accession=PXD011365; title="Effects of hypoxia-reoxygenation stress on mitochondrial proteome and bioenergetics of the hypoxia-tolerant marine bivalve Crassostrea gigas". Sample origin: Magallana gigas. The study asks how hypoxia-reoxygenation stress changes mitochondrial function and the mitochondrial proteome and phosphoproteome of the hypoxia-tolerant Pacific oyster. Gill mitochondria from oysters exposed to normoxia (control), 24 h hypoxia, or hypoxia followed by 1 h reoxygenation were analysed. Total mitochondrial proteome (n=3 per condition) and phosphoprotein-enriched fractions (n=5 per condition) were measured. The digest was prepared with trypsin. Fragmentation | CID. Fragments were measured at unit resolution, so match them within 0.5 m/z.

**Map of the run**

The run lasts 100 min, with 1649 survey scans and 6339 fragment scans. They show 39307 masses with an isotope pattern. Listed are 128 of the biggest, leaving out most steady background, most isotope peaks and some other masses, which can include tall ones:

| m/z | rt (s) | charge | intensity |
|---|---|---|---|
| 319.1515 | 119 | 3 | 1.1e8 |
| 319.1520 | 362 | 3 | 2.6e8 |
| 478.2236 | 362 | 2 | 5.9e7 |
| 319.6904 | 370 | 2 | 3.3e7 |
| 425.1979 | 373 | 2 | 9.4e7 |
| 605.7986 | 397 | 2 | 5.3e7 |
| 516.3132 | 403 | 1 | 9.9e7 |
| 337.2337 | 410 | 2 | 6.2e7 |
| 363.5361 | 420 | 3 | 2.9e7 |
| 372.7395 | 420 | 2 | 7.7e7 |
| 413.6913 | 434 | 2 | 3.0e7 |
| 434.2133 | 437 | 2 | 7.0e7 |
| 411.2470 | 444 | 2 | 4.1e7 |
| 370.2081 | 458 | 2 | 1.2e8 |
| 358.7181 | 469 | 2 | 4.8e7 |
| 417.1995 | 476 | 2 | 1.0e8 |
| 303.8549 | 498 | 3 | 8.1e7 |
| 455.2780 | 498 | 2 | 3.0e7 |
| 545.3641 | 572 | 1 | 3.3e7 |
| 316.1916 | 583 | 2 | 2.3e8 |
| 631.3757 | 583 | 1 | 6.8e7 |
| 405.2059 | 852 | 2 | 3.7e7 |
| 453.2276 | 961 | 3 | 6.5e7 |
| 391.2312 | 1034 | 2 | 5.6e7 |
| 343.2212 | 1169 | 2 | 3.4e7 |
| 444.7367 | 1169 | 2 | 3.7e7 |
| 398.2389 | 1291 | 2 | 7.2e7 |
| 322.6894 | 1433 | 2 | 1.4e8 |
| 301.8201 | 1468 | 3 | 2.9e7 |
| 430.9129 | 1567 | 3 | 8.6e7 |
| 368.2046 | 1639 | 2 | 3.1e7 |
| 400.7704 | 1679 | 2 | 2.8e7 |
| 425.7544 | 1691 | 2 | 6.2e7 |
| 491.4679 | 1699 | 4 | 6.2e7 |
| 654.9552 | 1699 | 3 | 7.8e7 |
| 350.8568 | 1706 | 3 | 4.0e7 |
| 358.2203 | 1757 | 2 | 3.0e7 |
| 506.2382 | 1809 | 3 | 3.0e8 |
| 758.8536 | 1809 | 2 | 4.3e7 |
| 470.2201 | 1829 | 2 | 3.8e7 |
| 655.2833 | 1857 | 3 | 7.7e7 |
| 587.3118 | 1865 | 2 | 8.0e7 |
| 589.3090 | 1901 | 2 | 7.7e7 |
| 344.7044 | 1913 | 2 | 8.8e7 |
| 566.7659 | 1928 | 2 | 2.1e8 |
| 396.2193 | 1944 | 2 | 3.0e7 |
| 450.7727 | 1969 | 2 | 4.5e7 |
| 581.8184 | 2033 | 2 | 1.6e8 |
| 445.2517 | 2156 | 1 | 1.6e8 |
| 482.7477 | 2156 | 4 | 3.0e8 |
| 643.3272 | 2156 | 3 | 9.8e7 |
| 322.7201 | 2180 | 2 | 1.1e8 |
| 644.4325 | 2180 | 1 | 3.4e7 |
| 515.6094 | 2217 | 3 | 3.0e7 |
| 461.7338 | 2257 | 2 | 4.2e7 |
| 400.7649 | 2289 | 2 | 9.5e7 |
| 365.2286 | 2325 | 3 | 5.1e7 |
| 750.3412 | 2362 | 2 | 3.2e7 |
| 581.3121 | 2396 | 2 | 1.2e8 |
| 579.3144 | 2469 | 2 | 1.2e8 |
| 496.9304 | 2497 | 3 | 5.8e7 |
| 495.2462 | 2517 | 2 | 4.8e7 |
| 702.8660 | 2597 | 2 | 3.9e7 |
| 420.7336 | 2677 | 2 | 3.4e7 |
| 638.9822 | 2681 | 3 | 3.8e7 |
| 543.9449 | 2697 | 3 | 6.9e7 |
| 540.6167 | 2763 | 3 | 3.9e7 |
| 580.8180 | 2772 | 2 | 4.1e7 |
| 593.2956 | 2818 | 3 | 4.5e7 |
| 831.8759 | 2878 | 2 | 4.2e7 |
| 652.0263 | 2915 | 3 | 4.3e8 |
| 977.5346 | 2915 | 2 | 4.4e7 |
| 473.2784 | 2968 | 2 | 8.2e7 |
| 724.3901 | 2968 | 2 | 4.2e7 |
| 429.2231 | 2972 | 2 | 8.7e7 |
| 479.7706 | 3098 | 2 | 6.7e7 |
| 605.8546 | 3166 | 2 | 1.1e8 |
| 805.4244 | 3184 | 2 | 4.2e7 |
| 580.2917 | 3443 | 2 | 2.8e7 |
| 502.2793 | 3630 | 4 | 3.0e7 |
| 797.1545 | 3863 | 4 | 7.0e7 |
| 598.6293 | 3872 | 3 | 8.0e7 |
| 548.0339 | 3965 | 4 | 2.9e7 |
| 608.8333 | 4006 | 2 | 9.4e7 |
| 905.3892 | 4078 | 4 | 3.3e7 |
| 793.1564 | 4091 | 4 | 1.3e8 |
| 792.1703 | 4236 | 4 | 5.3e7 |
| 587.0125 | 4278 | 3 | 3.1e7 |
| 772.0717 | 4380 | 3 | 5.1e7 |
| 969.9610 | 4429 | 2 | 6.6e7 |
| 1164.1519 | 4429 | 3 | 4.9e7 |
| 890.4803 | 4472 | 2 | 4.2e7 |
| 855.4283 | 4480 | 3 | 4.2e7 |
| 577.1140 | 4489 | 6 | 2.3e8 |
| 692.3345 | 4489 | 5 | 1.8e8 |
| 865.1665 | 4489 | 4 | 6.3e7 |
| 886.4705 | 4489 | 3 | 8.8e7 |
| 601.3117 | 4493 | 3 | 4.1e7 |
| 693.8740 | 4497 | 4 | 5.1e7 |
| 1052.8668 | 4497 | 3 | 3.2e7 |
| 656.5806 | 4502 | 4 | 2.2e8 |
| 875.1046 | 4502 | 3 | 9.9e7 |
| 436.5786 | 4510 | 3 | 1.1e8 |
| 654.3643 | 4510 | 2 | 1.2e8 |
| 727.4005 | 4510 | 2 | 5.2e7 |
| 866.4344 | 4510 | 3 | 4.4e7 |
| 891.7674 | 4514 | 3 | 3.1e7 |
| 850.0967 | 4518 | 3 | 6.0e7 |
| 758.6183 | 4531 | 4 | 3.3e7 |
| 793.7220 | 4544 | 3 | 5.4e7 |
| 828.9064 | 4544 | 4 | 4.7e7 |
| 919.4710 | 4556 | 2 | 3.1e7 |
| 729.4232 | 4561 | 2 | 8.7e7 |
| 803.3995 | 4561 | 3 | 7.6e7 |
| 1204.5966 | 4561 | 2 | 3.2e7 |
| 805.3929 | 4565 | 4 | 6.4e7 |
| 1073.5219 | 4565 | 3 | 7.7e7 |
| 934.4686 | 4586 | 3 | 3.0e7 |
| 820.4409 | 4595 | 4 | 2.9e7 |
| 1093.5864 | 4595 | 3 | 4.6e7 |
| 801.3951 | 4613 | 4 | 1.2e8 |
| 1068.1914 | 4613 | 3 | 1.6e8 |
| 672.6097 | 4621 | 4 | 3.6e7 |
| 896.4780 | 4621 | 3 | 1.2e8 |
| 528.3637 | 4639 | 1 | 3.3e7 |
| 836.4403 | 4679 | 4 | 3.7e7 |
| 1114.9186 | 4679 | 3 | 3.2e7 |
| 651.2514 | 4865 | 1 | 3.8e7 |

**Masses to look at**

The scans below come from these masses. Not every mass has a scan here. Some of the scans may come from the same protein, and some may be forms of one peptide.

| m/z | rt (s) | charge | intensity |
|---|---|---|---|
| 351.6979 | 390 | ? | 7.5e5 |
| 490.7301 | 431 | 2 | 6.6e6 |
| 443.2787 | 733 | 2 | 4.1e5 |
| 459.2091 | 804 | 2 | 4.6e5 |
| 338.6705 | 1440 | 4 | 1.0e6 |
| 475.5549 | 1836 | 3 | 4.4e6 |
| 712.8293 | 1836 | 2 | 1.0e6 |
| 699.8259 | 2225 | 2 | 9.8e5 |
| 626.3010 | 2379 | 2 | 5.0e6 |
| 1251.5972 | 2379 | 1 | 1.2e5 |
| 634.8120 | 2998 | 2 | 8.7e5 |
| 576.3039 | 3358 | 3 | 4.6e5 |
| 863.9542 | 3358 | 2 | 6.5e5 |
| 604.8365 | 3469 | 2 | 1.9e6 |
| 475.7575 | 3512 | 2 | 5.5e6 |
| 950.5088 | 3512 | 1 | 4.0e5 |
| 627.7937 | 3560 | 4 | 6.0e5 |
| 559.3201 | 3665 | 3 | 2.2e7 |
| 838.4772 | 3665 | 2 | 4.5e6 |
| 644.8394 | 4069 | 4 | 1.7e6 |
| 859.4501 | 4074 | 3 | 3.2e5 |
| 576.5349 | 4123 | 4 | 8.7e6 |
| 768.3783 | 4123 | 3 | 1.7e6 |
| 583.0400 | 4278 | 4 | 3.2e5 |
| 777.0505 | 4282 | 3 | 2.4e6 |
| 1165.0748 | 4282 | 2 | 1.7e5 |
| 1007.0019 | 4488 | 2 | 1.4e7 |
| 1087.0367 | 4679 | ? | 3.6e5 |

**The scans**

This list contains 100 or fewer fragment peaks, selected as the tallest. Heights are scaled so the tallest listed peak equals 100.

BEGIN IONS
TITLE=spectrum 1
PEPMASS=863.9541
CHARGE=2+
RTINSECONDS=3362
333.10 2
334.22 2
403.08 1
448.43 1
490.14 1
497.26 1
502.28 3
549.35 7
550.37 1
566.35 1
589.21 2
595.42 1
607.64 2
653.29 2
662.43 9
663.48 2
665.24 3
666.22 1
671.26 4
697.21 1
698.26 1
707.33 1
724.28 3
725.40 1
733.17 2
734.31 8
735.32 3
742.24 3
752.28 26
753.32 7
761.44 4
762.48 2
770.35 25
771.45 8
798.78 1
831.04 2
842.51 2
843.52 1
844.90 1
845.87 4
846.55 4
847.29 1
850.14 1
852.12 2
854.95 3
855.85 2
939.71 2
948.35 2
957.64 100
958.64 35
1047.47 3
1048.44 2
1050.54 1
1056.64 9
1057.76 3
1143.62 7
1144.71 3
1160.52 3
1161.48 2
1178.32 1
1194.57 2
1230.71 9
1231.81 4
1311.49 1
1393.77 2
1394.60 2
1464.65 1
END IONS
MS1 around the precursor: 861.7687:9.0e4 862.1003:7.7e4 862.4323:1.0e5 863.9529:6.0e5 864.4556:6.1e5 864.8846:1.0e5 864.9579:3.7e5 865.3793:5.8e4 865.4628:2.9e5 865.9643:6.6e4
Interpreted peaks: 549.35 (y5), 662.43 (y6), 761.44 (y7), 957.64 (y9), 1056.64 (y10), 1143.62 (y11), 1230.71 (y12), 1393.77 (y13), 733.17 (y14++), 671.26 (b6), 770.35 (b7), 1394.60 (b13), 939.71 (y9-H2O), 653.29 (b6-H2O), 752.28 (b7-H2O), 1047.47 (b10-H2O), 1160.52 (b11-H2O), 742.24 (a7), 854.95 (p-H2O++), 550.37 (y5 isotope), 663.48 (y6 isotope), 753.32 (b7-H2O isotope), 762.48 (y7 isotope), 771.45 (b7 isotope), 958.64 (y9 isotope), 1048.44 (b10-H2O isotope), 1057.76 (y10 isotope), 1144.71 (y11 isotope), 1161.48 (b11-H2O isotope), 1231.81 (y12 isotope)
Peptide matches:
1) VYAYSSVPVVITDGTR (confidence 99%)
Source protein: Cupin-like domain-containing protein (CGI_10011901, K1PAU1, Magallana gigas)

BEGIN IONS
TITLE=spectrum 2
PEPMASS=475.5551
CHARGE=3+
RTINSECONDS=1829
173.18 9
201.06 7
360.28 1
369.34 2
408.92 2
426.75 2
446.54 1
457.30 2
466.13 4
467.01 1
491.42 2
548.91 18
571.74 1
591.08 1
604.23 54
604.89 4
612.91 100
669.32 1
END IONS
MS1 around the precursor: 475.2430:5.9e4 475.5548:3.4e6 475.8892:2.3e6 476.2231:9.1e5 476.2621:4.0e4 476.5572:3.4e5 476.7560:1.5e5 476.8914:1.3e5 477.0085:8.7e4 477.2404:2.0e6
Interpreted peaks: 491.42 (y8++), 548.91 (y9++), 612.91 (y10++), 201.06 (b2), 173.18 (a2), 604.23 (y10-H2O++ or y10-NH3++)
Peptide matches:
1) SLQDEDEDAFKK (confidence 99%)
Source protein: Large ribosomal subunit protein uL18 (CGI_10027192, K1RPF7, Magallana gigas)

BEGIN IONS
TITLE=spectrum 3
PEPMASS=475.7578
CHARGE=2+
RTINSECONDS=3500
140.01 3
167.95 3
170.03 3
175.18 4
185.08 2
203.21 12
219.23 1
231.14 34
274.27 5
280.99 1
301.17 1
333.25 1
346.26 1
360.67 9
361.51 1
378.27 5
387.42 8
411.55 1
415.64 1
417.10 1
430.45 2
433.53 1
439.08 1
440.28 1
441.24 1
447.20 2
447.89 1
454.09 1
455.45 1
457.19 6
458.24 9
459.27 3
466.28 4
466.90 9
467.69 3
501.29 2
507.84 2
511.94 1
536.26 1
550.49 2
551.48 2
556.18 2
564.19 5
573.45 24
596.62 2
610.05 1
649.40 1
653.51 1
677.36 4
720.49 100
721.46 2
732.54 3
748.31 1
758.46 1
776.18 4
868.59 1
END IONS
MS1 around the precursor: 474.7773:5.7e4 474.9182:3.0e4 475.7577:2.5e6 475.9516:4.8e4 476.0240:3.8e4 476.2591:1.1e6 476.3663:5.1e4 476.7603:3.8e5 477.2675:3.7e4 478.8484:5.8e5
Interpreted peaks: 175.18 (y1), 274.27 (y2), 387.42 (y3), 573.45 (y4), 720.49 (y5), 360.67 (y5++), 231.14 (b2), 378.27 (b3), 564.19 (b4), 677.36 (b5), 203.21 (a2), 466.90 (p-H2O++), 721.46 (y5 isotope)
Peptide matches:
1) TEFWIVR (confidence 99%)
Source protein: cathepsin X (A0A8W8K2C9, Magallana gigas)

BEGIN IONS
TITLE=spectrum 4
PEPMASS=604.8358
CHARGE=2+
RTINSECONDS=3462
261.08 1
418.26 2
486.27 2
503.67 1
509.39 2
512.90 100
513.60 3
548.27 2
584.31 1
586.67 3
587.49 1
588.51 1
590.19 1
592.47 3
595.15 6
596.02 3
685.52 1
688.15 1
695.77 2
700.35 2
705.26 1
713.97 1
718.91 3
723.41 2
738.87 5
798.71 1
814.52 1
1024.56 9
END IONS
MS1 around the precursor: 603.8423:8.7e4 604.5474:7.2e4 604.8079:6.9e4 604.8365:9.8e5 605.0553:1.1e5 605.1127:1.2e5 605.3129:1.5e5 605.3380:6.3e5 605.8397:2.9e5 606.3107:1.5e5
Interpreted peaks: 723.41 (y6), 1024.56 (y9), 512.90 (y9++), 486.27 (b5), 592.47 (y5-H2O)
Peptide matches:
1) IAPGFLTTFNK (confidence 99%)
Source protein: Mitochondrial ornithine transporter 1 (A0A8W8MQB9, Magallana gigas)

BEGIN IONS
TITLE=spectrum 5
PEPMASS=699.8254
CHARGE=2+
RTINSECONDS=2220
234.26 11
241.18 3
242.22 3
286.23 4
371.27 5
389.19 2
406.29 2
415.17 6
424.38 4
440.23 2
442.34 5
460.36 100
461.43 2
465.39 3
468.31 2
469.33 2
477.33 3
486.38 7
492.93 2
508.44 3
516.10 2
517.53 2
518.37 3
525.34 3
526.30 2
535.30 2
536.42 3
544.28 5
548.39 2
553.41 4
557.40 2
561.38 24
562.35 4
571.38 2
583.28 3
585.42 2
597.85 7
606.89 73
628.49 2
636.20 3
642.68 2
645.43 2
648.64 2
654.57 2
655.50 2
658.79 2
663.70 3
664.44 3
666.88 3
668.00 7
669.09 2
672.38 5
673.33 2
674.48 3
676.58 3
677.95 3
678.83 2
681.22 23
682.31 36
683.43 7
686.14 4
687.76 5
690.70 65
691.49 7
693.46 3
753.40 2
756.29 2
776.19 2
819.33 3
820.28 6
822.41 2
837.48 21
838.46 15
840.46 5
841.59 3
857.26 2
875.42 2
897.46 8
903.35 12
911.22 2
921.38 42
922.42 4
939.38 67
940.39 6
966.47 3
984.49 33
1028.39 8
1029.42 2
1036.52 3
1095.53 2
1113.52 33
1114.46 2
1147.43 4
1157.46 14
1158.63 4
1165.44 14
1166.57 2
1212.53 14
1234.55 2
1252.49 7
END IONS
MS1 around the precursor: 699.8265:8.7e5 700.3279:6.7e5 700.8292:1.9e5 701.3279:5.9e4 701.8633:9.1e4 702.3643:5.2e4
Interpreted peaks: 234.26 (y2), 460.36 (y4), 561.38 (y5), 837.48 (y7), 984.49 (y8), 1113.52 (y9), 1212.53 (y10), 606.89 (y10++), 286.23 (b3), 415.17 (b4), 939.38 (b8), 1036.52 (b9), 1165.44 (b10), 1252.49 (b11), 442.34 (y4-H2O), 672.38 (y6-H2O), 819.33 (y7-H2O), 966.47 (y8-H2O), 1095.53 (y9-H2O), 921.38 (b8-H2O), 1234.55 (b11-H2O), 690.70 (p-H2O++), 461.43 (y4 isotope), 922.42 (b8-H2O isotope), 940.39 (b8 isotope), 1114.46 (y9 isotope), 1166.57 (b10 isotope)
Peptide matches:
1) SVVEFM[Oxidation]ETPESK (confidence 99%)
Source protein: L-threonine 3-dehydrogenase, mitochondrial (A0A8W8JMM3, Magallana gigas)

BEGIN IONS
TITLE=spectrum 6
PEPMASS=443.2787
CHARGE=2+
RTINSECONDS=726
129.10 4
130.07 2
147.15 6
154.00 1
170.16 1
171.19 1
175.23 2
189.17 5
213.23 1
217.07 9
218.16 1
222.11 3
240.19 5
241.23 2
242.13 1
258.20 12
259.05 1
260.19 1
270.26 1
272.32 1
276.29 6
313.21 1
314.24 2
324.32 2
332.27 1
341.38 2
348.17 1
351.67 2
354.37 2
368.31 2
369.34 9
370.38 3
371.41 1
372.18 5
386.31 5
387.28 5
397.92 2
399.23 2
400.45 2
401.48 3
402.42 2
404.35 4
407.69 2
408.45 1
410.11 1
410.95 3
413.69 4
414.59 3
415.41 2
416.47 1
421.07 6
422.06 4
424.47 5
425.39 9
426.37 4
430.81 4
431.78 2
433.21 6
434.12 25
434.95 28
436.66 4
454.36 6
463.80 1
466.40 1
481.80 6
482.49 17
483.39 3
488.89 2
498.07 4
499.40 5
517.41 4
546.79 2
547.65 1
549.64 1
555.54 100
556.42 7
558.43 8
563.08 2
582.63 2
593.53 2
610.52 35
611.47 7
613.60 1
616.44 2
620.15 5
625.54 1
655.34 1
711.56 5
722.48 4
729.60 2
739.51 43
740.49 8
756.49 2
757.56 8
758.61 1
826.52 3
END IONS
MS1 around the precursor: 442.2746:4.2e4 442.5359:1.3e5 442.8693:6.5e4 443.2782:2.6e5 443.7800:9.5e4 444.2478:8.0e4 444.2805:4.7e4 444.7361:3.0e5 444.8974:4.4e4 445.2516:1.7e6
Interpreted peaks: 147.15 (y1), 276.29 (y2), 404.35 (y3), 517.41 (y4), 616.44 (y5), 729.60 (y6), 369.34 (b3), 482.49 (b4), 610.52 (b5), 739.51 (b6), 258.20 (y2-H2O), 386.31 (y3-H2O), 387.28 (y3-NH3), 499.40 (y4-H2O), 722.48 (b6-NH3), 341.38 (a3), 434.12 (p-H2O++), 370.38 (b3 isotope), 483.39 (b4 isotope), 611.47 (b5 isotope), 740.49 (b6 isotope)
Peptide matches:
1) RLVIQEK (confidence 90%)
Source protein: Large ribosomal subunit protein uL18 (CGI_10027192, K1RPF7, Magallana gigas)

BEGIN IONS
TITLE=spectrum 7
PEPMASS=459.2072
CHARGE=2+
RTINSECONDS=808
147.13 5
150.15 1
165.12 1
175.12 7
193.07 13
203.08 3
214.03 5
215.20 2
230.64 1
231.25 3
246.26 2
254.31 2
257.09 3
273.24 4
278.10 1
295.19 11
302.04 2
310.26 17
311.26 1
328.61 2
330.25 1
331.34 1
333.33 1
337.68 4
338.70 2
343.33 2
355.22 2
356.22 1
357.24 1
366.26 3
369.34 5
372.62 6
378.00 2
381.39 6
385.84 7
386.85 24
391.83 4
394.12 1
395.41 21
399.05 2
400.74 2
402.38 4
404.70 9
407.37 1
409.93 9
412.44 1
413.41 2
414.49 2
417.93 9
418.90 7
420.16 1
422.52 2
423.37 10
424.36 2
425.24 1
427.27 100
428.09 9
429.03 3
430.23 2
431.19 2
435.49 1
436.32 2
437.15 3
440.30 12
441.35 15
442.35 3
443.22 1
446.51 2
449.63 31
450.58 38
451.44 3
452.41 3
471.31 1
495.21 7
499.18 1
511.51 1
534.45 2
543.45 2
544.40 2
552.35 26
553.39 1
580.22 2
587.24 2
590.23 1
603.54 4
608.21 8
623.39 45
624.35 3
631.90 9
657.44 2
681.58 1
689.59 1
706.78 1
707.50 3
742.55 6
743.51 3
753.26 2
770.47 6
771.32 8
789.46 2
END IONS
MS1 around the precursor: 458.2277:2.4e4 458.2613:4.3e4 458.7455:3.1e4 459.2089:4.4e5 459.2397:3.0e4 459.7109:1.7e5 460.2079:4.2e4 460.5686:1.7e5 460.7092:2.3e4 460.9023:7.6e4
Interpreted peaks: 147.13 (y1), 310.26 (y2), 423.37 (y3), 552.35 (y4), 623.39 (y5), 770.47 (y6), 295.19 (b2), 366.26 (b3), 495.21 (b4), 608.21 (b5), 771.32 (b6), 450.58 (p-H2O++), 424.36 (y3 isotope), 553.39 (y4 isotope), 624.35 (y5 isotope)
Peptide matches:
1) M[Oxidation]M[Oxidation]AEIYK (confidence 99%)
Source protein: cathepsin X (A0A8W8K2C9, Magallana gigas)

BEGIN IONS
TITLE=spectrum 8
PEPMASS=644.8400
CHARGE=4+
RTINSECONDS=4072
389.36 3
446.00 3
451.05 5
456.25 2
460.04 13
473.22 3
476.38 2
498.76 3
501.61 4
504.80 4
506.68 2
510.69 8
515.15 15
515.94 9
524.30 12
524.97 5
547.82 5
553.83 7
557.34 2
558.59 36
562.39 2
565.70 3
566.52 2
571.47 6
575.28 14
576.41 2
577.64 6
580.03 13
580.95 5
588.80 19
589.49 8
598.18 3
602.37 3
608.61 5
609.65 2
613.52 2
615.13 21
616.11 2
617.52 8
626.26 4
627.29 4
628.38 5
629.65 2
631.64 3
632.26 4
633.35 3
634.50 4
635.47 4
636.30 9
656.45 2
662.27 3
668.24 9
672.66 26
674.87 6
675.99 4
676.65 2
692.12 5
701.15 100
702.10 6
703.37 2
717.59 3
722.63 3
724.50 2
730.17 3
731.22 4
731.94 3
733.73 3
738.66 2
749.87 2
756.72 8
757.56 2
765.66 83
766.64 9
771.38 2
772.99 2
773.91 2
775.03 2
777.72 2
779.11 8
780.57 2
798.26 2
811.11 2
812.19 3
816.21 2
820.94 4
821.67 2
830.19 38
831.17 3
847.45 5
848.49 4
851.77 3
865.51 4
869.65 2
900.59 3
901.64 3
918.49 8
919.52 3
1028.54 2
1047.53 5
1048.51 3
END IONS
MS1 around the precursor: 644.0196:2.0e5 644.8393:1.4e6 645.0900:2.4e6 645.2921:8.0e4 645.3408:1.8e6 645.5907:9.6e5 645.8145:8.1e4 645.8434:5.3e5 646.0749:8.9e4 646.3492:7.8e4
Interpreted peaks: 1028.54 (y9), 558.59 (y10++), 615.13 (y11++), 672.66 (y12++), 765.66 (y14++), 830.19 (y15++), 668.24 (y19+++), 389.36 (b3), 476.38 (b4), 575.28 (b5), 847.45 (b8), 918.49 (b9), 460.04 (b9++), 1047.53 (b10), 524.30 (b10++), 588.80 (b11++), 617.52 (b12++), 701.15 (y13++ or y20+++), 576.41 (b5 isotope), 919.52 (b9 isotope), 1048.51 (b10 isotope)
Peptide matches:
1) KLFSVTGNAEEGDLSPELAAIMKR (confidence 99%)
Source protein: Guanine nucleotide-binding protein G(i) subunit alpha (A0A8W8LPX9, Magallana gigas)

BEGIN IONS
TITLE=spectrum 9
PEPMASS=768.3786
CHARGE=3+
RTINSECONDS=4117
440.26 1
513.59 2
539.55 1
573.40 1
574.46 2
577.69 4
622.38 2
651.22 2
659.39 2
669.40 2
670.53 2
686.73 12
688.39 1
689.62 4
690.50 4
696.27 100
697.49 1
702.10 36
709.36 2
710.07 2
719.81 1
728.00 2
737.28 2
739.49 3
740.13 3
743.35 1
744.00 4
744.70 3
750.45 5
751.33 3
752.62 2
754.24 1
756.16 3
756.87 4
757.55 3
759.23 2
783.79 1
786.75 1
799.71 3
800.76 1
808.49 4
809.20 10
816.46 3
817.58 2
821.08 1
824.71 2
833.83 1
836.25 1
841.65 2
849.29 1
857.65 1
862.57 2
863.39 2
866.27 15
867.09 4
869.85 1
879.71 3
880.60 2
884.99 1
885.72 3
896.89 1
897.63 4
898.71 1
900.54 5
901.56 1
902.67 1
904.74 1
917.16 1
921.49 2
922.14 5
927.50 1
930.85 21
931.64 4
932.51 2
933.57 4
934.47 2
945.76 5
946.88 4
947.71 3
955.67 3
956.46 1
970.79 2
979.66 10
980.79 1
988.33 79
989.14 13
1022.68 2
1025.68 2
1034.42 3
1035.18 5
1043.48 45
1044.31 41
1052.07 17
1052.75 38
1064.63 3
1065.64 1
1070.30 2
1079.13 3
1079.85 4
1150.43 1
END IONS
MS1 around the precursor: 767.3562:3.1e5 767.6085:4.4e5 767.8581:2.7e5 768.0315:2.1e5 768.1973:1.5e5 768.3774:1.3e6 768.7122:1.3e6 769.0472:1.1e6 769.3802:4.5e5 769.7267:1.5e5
Compared with scan 2, this peptide measures about 878.47 Da heavier. Moved by the same mass, divided by the ion's charge: scan 2's y8++ to 930.85 (y15++ here), y9++ to 988.33 (y16++ here), y10++ to 1052.07 (y17++ here).
Interpreted peaks: 686.73 (y11++), 744.00 (y12++), 808.49 (y13++), 866.27 (y14++), 930.85 (y15++), 988.33 (y16++), 1052.07 (y17++), 702.10 (y17+++), 1079.13 (b18++)
Peptide matches:
1) SLQDEDEDAFKKQFSQFIK (confidence 99%)
Source protein: Large ribosomal subunit protein uL18 (CGI_10027192, K1RPF7, Magallana gigas)

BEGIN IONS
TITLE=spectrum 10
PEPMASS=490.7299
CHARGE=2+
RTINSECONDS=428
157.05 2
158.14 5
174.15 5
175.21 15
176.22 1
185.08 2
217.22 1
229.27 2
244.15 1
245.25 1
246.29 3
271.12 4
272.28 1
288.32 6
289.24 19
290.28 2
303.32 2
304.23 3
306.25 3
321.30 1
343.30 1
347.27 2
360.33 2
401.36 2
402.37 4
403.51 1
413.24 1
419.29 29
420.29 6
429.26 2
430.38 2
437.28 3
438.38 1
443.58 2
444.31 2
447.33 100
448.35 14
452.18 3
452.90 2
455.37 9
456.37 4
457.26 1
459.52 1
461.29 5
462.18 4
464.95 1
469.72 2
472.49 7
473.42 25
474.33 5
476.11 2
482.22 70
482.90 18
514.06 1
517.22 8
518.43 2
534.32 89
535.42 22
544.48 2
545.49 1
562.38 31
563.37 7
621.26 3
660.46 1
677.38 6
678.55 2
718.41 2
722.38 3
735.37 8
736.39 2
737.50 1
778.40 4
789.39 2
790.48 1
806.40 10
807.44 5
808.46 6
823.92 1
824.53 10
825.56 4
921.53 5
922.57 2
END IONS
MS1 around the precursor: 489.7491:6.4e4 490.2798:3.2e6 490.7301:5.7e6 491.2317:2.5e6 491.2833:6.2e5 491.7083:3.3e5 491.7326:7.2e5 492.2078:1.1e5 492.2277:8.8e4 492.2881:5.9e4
Interpreted peaks: 175.21 (y1), 246.29 (y2), 360.33 (y3), 447.33 (y4), 562.38 (y5), 677.38 (y6), 824.53 (y7), 304.23 (b2), 419.29 (b3), 534.32 (b4), 621.26 (b5), 735.37 (b6), 806.40 (b7), 158.14 (y1-NH3), 229.27 (y2-NH3), 429.26 (y4-H2O), 402.37 (b3-NH3), 517.22 (b4-NH3), 789.39 (b7-NH3), 778.40 (a7), 482.22 (p-H2O++), 403.51 (b3-NH3 isotope), 420.29 (b3 isotope), 448.35 (y4 isotope), 535.42 (b4 isotope), 563.37 (y5 isotope), 678.55 (y6 isotope), 736.39 (b6 isotope), 790.48 (b7-NH3 isotope), 825.56 (y7 isotope)
Peptide matches:
1) RFDDSNAR (confidence 99%)
Source protein: L-threonine 3-dehydrogenase, mitochondrial (A0A8W8JMM3, Magallana gigas)

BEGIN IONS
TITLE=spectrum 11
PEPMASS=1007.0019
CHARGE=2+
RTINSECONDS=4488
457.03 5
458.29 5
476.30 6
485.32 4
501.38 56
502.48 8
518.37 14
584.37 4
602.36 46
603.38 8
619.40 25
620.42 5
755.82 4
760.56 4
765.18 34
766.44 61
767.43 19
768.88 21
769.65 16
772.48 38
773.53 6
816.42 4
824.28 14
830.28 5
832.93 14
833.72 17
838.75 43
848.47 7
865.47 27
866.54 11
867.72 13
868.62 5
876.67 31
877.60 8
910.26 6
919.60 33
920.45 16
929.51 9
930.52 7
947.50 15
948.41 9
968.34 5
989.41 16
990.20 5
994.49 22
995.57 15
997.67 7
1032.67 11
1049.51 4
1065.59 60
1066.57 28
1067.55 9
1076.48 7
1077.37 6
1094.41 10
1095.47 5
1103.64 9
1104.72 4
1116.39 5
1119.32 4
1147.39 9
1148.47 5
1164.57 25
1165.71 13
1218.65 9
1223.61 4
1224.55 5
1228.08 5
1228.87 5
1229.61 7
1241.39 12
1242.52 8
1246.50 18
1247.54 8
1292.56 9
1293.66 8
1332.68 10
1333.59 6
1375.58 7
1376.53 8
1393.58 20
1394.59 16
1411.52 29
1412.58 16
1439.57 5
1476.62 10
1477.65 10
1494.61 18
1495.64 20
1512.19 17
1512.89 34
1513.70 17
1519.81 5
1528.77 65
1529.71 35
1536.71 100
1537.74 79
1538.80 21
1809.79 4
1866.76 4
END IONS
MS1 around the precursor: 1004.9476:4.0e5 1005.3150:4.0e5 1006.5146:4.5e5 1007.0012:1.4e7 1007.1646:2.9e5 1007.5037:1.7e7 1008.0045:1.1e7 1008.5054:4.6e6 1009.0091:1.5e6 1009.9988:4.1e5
Interpreted peaks: 518.37 (y5), 619.40 (y6), 766.44 (y7), 865.47 (y8), 994.49 (y9), 1065.59 (y10), 1164.57 (y11), 1292.56 (y12), 1439.57 (y13), 1536.71 (y14), 768.88 (y14++), 832.93 (y15++), 876.67 (y16++), 476.30 (b4), 947.50 (b8), 1246.50 (b11), 1393.58 (b12), 1494.61 (b13), 1519.81 (y14-NH3), 458.29 (b4-H2O), 830.28 (b7-H2O), 929.51 (b8-H2O), 1229.61 (b11-NH3), 1375.58 (b12-H2O), 1476.62 (b13-H2O), 919.60 (a8), 1218.65 (a11), 997.67 (p-H2O++), 620.42 (y6 isotope), 767.43 (y7 isotope), 866.54 (y8 isotope), 948.41 (b8 isotope), 995.57 (y9 isotope), 1066.57 (y10 isotope), 1165.71 (y11 isotope), 1247.54 (b11 isotope), 1293.66 (y12 isotope), 1394.59 (b12 isotope), 1477.65 (b13-H2O isotope), 1495.64 (b13 isotope), 1537.74 (y14 isotope)
Peptide matches:
1) FLSQPFQVAEVFTGQEGK selected as M+1 (confidence 85%)
Source protein: ATP synthase subunit beta (A0A8W8M9U1, Magallana gigas)

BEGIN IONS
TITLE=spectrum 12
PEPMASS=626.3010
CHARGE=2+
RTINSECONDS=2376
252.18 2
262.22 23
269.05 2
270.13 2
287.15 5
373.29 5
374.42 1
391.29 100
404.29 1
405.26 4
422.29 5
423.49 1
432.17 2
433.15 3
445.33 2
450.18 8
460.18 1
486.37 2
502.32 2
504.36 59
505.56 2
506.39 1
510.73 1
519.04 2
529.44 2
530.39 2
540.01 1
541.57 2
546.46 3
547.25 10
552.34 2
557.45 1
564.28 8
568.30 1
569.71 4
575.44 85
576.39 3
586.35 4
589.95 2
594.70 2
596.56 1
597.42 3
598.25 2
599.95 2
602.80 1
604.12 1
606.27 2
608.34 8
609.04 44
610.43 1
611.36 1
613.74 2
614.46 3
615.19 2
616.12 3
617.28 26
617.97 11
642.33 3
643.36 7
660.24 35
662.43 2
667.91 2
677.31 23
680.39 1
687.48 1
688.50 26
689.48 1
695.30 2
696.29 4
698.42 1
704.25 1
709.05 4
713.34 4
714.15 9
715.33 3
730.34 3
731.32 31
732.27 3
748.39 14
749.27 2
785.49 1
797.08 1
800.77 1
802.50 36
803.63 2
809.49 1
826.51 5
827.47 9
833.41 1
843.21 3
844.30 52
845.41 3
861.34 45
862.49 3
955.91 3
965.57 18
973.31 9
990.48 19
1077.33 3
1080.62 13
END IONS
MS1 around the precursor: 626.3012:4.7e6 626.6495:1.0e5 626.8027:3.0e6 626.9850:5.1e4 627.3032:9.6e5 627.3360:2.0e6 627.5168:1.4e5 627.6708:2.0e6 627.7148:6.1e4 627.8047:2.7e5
Interpreted peaks: 262.22 (y2), 391.29 (y3), 504.36 (y4), 575.44 (y5), 688.50 (y6), 802.50 (y7), 965.57 (y8), 1080.62 (y9), 287.15 (b3), 450.18 (b4), 564.28 (b5), 677.31 (b6), 748.39 (b7), 861.34 (b8), 990.48 (b9), 373.29 (y3-H2O), 432.17 (b4-H2O), 433.15 (b4-NH3), 547.25 (b5-NH3), 730.34 (b7-H2O), 731.32 (b7-NH3), 422.29 (a4), 617.28 (p-H2O++), 374.42 (y3-H2O isotope), 576.39 (y5 isotope), 689.48 (y6 isotope), 732.27 (b7-NH3 isotope), 749.27 (b7 isotope), 803.63 (y7 isotope), 862.49 (b8 isotope)
Peptide matches:
1) GNDYNLAIESR (confidence 99%)
Source protein: cathepsin X (A0A8W8K2C9, Magallana gigas)

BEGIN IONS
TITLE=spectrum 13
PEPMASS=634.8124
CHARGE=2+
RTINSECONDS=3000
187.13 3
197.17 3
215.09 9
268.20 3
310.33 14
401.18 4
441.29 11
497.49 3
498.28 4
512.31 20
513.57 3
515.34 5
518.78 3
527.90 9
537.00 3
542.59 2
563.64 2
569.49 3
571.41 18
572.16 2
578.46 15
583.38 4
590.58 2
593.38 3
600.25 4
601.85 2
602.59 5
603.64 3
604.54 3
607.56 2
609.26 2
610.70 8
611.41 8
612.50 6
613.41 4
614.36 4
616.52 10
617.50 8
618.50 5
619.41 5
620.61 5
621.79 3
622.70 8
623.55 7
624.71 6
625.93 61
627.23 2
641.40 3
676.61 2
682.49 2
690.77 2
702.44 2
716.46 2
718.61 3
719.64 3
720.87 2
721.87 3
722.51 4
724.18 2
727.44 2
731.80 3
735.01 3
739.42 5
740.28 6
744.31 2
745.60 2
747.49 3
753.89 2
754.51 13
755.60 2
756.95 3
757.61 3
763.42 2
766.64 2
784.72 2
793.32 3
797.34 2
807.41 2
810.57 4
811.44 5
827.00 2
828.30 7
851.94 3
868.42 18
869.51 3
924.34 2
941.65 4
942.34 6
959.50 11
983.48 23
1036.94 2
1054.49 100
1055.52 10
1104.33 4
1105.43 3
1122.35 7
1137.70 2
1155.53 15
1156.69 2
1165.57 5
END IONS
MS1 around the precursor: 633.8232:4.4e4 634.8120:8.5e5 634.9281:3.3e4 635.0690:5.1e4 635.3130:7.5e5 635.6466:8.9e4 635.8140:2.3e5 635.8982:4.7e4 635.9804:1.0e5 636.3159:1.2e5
Interpreted peaks: 310.33 (y2), 441.29 (y3), 512.31 (y4), 641.40 (y5), 754.51 (y6), 868.42 (y7), 983.48 (y8), 1054.49 (y9), 527.90 (y9++), 1155.53 (y10), 578.46 (y10++), 215.09 (b2), 401.18 (b4), 515.34 (b5), 959.50 (b9), 197.17 (b2-H2O), 268.20 (b3-H2O), 498.28 (b5-NH3), 611.41 (b6-NH3), 739.42 (b7-H2O), 740.28 (b7-NH3), 811.44 (b8-NH3), 942.34 (b9-NH3), 187.13 (a2), 625.93 (p-H2O++), 755.60 (y6 isotope), 869.51 (y7 isotope), 1055.52 (y9 isotope), 1156.69 (y10 isotope)
Peptide matches:
1) ITADNLEAMYK (confidence 99%)
Source protein: Large ribosomal subunit protein uL18 (CGI_10027192, K1RPF7, Magallana gigas)

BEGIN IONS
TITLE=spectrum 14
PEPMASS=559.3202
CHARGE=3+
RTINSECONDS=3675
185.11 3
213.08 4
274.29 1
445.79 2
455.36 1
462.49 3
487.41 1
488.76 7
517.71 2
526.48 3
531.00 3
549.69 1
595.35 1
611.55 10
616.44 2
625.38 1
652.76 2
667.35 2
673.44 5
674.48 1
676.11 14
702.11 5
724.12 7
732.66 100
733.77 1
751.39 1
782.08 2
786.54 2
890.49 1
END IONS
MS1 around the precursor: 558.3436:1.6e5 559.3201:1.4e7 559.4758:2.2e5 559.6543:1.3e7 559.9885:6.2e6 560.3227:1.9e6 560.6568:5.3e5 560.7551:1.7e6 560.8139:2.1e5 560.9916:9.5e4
Interpreted peaks: 673.44 (y6), 786.54 (y7), 462.49 (y8++), 611.55 (y11++), 676.11 (y12++), 732.66 (y13++), 488.76 (y13+++), 455.36 (b4), 531.00 (b10++), 652.76 (b12++), 702.11 (b13++), 185.11 (a2), 674.48 (y6 isotope)
Peptide matches:
1) LVLEVAQHLGENVVR (confidence 99%)
Source protein: ATP synthase subunit beta (A0A8W8M9U1, Magallana gigas)

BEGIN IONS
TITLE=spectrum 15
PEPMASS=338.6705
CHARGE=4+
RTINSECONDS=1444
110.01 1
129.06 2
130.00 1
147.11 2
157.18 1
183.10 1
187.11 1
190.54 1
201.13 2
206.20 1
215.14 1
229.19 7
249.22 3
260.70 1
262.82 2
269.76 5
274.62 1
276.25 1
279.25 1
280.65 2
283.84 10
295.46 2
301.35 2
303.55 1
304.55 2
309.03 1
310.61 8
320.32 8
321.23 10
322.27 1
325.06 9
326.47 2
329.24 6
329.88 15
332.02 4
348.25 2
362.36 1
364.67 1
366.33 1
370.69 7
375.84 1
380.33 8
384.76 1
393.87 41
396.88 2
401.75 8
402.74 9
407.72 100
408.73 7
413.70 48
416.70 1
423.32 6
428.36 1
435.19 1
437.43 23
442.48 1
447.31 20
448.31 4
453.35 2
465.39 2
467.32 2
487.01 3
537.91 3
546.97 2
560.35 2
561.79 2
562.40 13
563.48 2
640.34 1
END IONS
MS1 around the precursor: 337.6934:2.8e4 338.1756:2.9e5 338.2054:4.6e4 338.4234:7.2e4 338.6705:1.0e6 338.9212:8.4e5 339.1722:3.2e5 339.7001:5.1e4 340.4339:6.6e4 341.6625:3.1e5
Interpreted peaks: 147.11 (y1), 423.32 (y3), 393.87 (y6++), 437.43 (y7++), 487.01 (y8++), 325.06 (y8+++), 413.70 (y10+++), 380.33 (b3), 283.84 (b5++), 396.88 (b7++), 465.39 (b8++), 402.74 (b10+++), 407.72 (y10-H2O+++)
Peptide matches:
1) LEHVSPEHFEK (confidence 99%)
Source protein: Cupin-like domain-containing protein (CGI_10011901, K1PAU1, Magallana gigas)

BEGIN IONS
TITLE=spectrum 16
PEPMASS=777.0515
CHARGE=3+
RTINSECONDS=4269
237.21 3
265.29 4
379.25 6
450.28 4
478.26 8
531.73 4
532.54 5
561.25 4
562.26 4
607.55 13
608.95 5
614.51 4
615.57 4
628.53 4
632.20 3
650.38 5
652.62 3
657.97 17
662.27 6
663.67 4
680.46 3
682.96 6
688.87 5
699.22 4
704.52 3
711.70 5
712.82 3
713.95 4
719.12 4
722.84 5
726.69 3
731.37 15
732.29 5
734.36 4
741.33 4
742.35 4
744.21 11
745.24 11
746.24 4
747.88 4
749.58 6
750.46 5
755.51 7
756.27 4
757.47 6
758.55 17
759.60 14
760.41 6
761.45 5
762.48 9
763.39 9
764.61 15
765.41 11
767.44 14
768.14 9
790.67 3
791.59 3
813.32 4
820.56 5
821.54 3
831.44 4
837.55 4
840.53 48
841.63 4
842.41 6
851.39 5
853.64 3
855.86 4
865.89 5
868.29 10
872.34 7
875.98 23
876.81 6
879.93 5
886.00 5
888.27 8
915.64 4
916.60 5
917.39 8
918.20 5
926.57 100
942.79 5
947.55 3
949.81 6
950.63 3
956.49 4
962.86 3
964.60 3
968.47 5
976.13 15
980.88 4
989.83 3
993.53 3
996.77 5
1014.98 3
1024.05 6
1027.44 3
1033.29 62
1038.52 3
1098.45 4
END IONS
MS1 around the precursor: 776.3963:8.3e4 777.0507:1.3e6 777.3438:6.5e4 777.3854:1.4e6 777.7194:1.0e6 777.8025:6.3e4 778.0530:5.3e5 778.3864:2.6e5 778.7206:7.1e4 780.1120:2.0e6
Interpreted peaks: 657.97 (y11++), 731.37 (y12++), 840.53 (y14++), 875.98 (y15++), 926.57 (y16++), 976.13 (y17++), 1033.29 (y18++), 379.25 (b3), 478.26 (b4), 650.38 (b6), 868.29 (b8), 917.39 (y16-H2O++), 607.55 (y10++ or b11++)
Peptide matches:
1) TYNVTAMSFTPDEIVEEVRK (confidence 99%)
Source protein: L-threonine 3-dehydrogenase, mitochondrial (A0A8W8JMM3, Magallana gigas)

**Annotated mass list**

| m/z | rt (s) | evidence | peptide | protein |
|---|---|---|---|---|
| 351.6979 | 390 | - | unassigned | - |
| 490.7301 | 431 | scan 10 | RFDDSNAR | L-threonine 3-dehydrogenase, mitochondrial (A0A8W8JMM3) |
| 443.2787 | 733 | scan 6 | RLVIQEK | Large ribosomal subunit protein uL18 (K1RPF7) |
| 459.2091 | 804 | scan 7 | M[Oxidation]M[Oxidation]AEIYK | cathepsin X (A0A8W8K2C9) |
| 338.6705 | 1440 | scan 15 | LEHVSPEHFEK | Cupin-like domain-containing protein (K1PAU1) |
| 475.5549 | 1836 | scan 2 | SLQDEDEDAFKK | Large ribosomal subunit protein uL18 (K1RPF7) |
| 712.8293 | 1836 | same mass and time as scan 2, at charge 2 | SLQDEDEDAFKK | Large ribosomal subunit protein uL18 (K1RPF7) |
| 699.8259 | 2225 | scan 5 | SVVEFM[Oxidation]ETPESK | L-threonine 3-dehydrogenase, mitochondrial (A0A8W8JMM3) |
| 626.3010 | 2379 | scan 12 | GNDYNLAIESR | cathepsin X (A0A8W8K2C9) |
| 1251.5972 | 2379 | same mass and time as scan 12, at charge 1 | GNDYNLAIESR | cathepsin X (A0A8W8K2C9) |
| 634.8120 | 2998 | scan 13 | ITADNLEAMYK | Large ribosomal subunit protein uL18 (K1RPF7) |
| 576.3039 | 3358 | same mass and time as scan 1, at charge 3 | VYAYSSVPVVITDGTR | Cupin-like domain-containing protein (K1PAU1) |
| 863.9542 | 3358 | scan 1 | VYAYSSVPVVITDGTR | Cupin-like domain-containing protein (K1PAU1) |
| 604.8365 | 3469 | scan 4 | IAPGFLTTFNK | Mitochondrial ornithine transporter 1 (A0A8W8MQB9) |
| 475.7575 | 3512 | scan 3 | TEFWIVR | cathepsin X (A0A8W8K2C9) |
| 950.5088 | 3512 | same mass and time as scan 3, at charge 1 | TEFWIVR | cathepsin X (A0A8W8K2C9) |
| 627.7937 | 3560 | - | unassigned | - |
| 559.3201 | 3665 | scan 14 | LVLEVAQHLGENVVR | ATP synthase subunit beta (A0A8W8M9U1) |
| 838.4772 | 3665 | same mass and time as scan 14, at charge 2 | LVLEVAQHLGENVVR | ATP synthase subunit beta (A0A8W8M9U1) |
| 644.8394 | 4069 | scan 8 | KLFSVTGNAEEGDLSPELAAIMKR | Guanine nucleotide-binding protein G(i) subunit alpha (A0A8W8LPX9) |
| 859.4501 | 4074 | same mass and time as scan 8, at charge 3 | KLFSVTGNAEEGDLSPELAAIMKR | Guanine nucleotide-binding protein G(i) subunit alpha (A0A8W8LPX9) |
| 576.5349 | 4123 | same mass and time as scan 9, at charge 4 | SLQDEDEDAFKKQFSQFIK | Large ribosomal subunit protein uL18 (K1RPF7) |
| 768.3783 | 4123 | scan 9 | SLQDEDEDAFKKQFSQFIK | Large ribosomal subunit protein uL18 (K1RPF7) |
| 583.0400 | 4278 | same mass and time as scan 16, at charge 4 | TYNVTAMSFTPDEIVEEVRK | L-threonine 3-dehydrogenase, mitochondrial (A0A8W8JMM3) |
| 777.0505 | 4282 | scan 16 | TYNVTAMSFTPDEIVEEVRK | L-threonine 3-dehydrogenase, mitochondrial (A0A8W8JMM3) |
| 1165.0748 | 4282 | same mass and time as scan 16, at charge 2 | TYNVTAMSFTPDEIVEEVRK | L-threonine 3-dehydrogenase, mitochondrial (A0A8W8JMM3) |
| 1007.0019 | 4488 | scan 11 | FLSQPFQVAEVFTGQEGK selected as M+1 | ATP synthase subunit beta (A0A8W8M9U1) |
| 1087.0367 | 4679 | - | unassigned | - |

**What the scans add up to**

- Scans 1 and 15: 2 peptides of Cupin-like domain-containing protein (CGI_10011901, K1PAU1, Magallana gigas). These scans cover residues 169-195 of its 379 residues.
- Scans 2, 6, 9 and 13: 4 peptides of Large ribosomal subunit protein uL18 (CGI_10027192, K1RPF7, Magallana gigas). These scans cover residues 44-50, 420-438 and 441-451 of its 508 residues.
- Scans 3, 7 and 12: 3 peptides of cathepsin X (A0A8W8K2C9, Magallana gigas). These scans cover residues 700-706, 754-760 and 785-795 of its 807 residues.
- Scans 5, 10 and 16: 3 peptides of L-threonine 3-dehydrogenase, mitochondrial (A0A8W8JMM3, Magallana gigas). These scans cover residues 361-372, 377-396 and 420-427 of its 462 residues.
- Scans 11 and 14: 2 peptides of ATP synthase subunit beta (A0A8W8M9U1, Magallana gigas). These scans cover residues 93-107 and 461-478 of its 526 residues.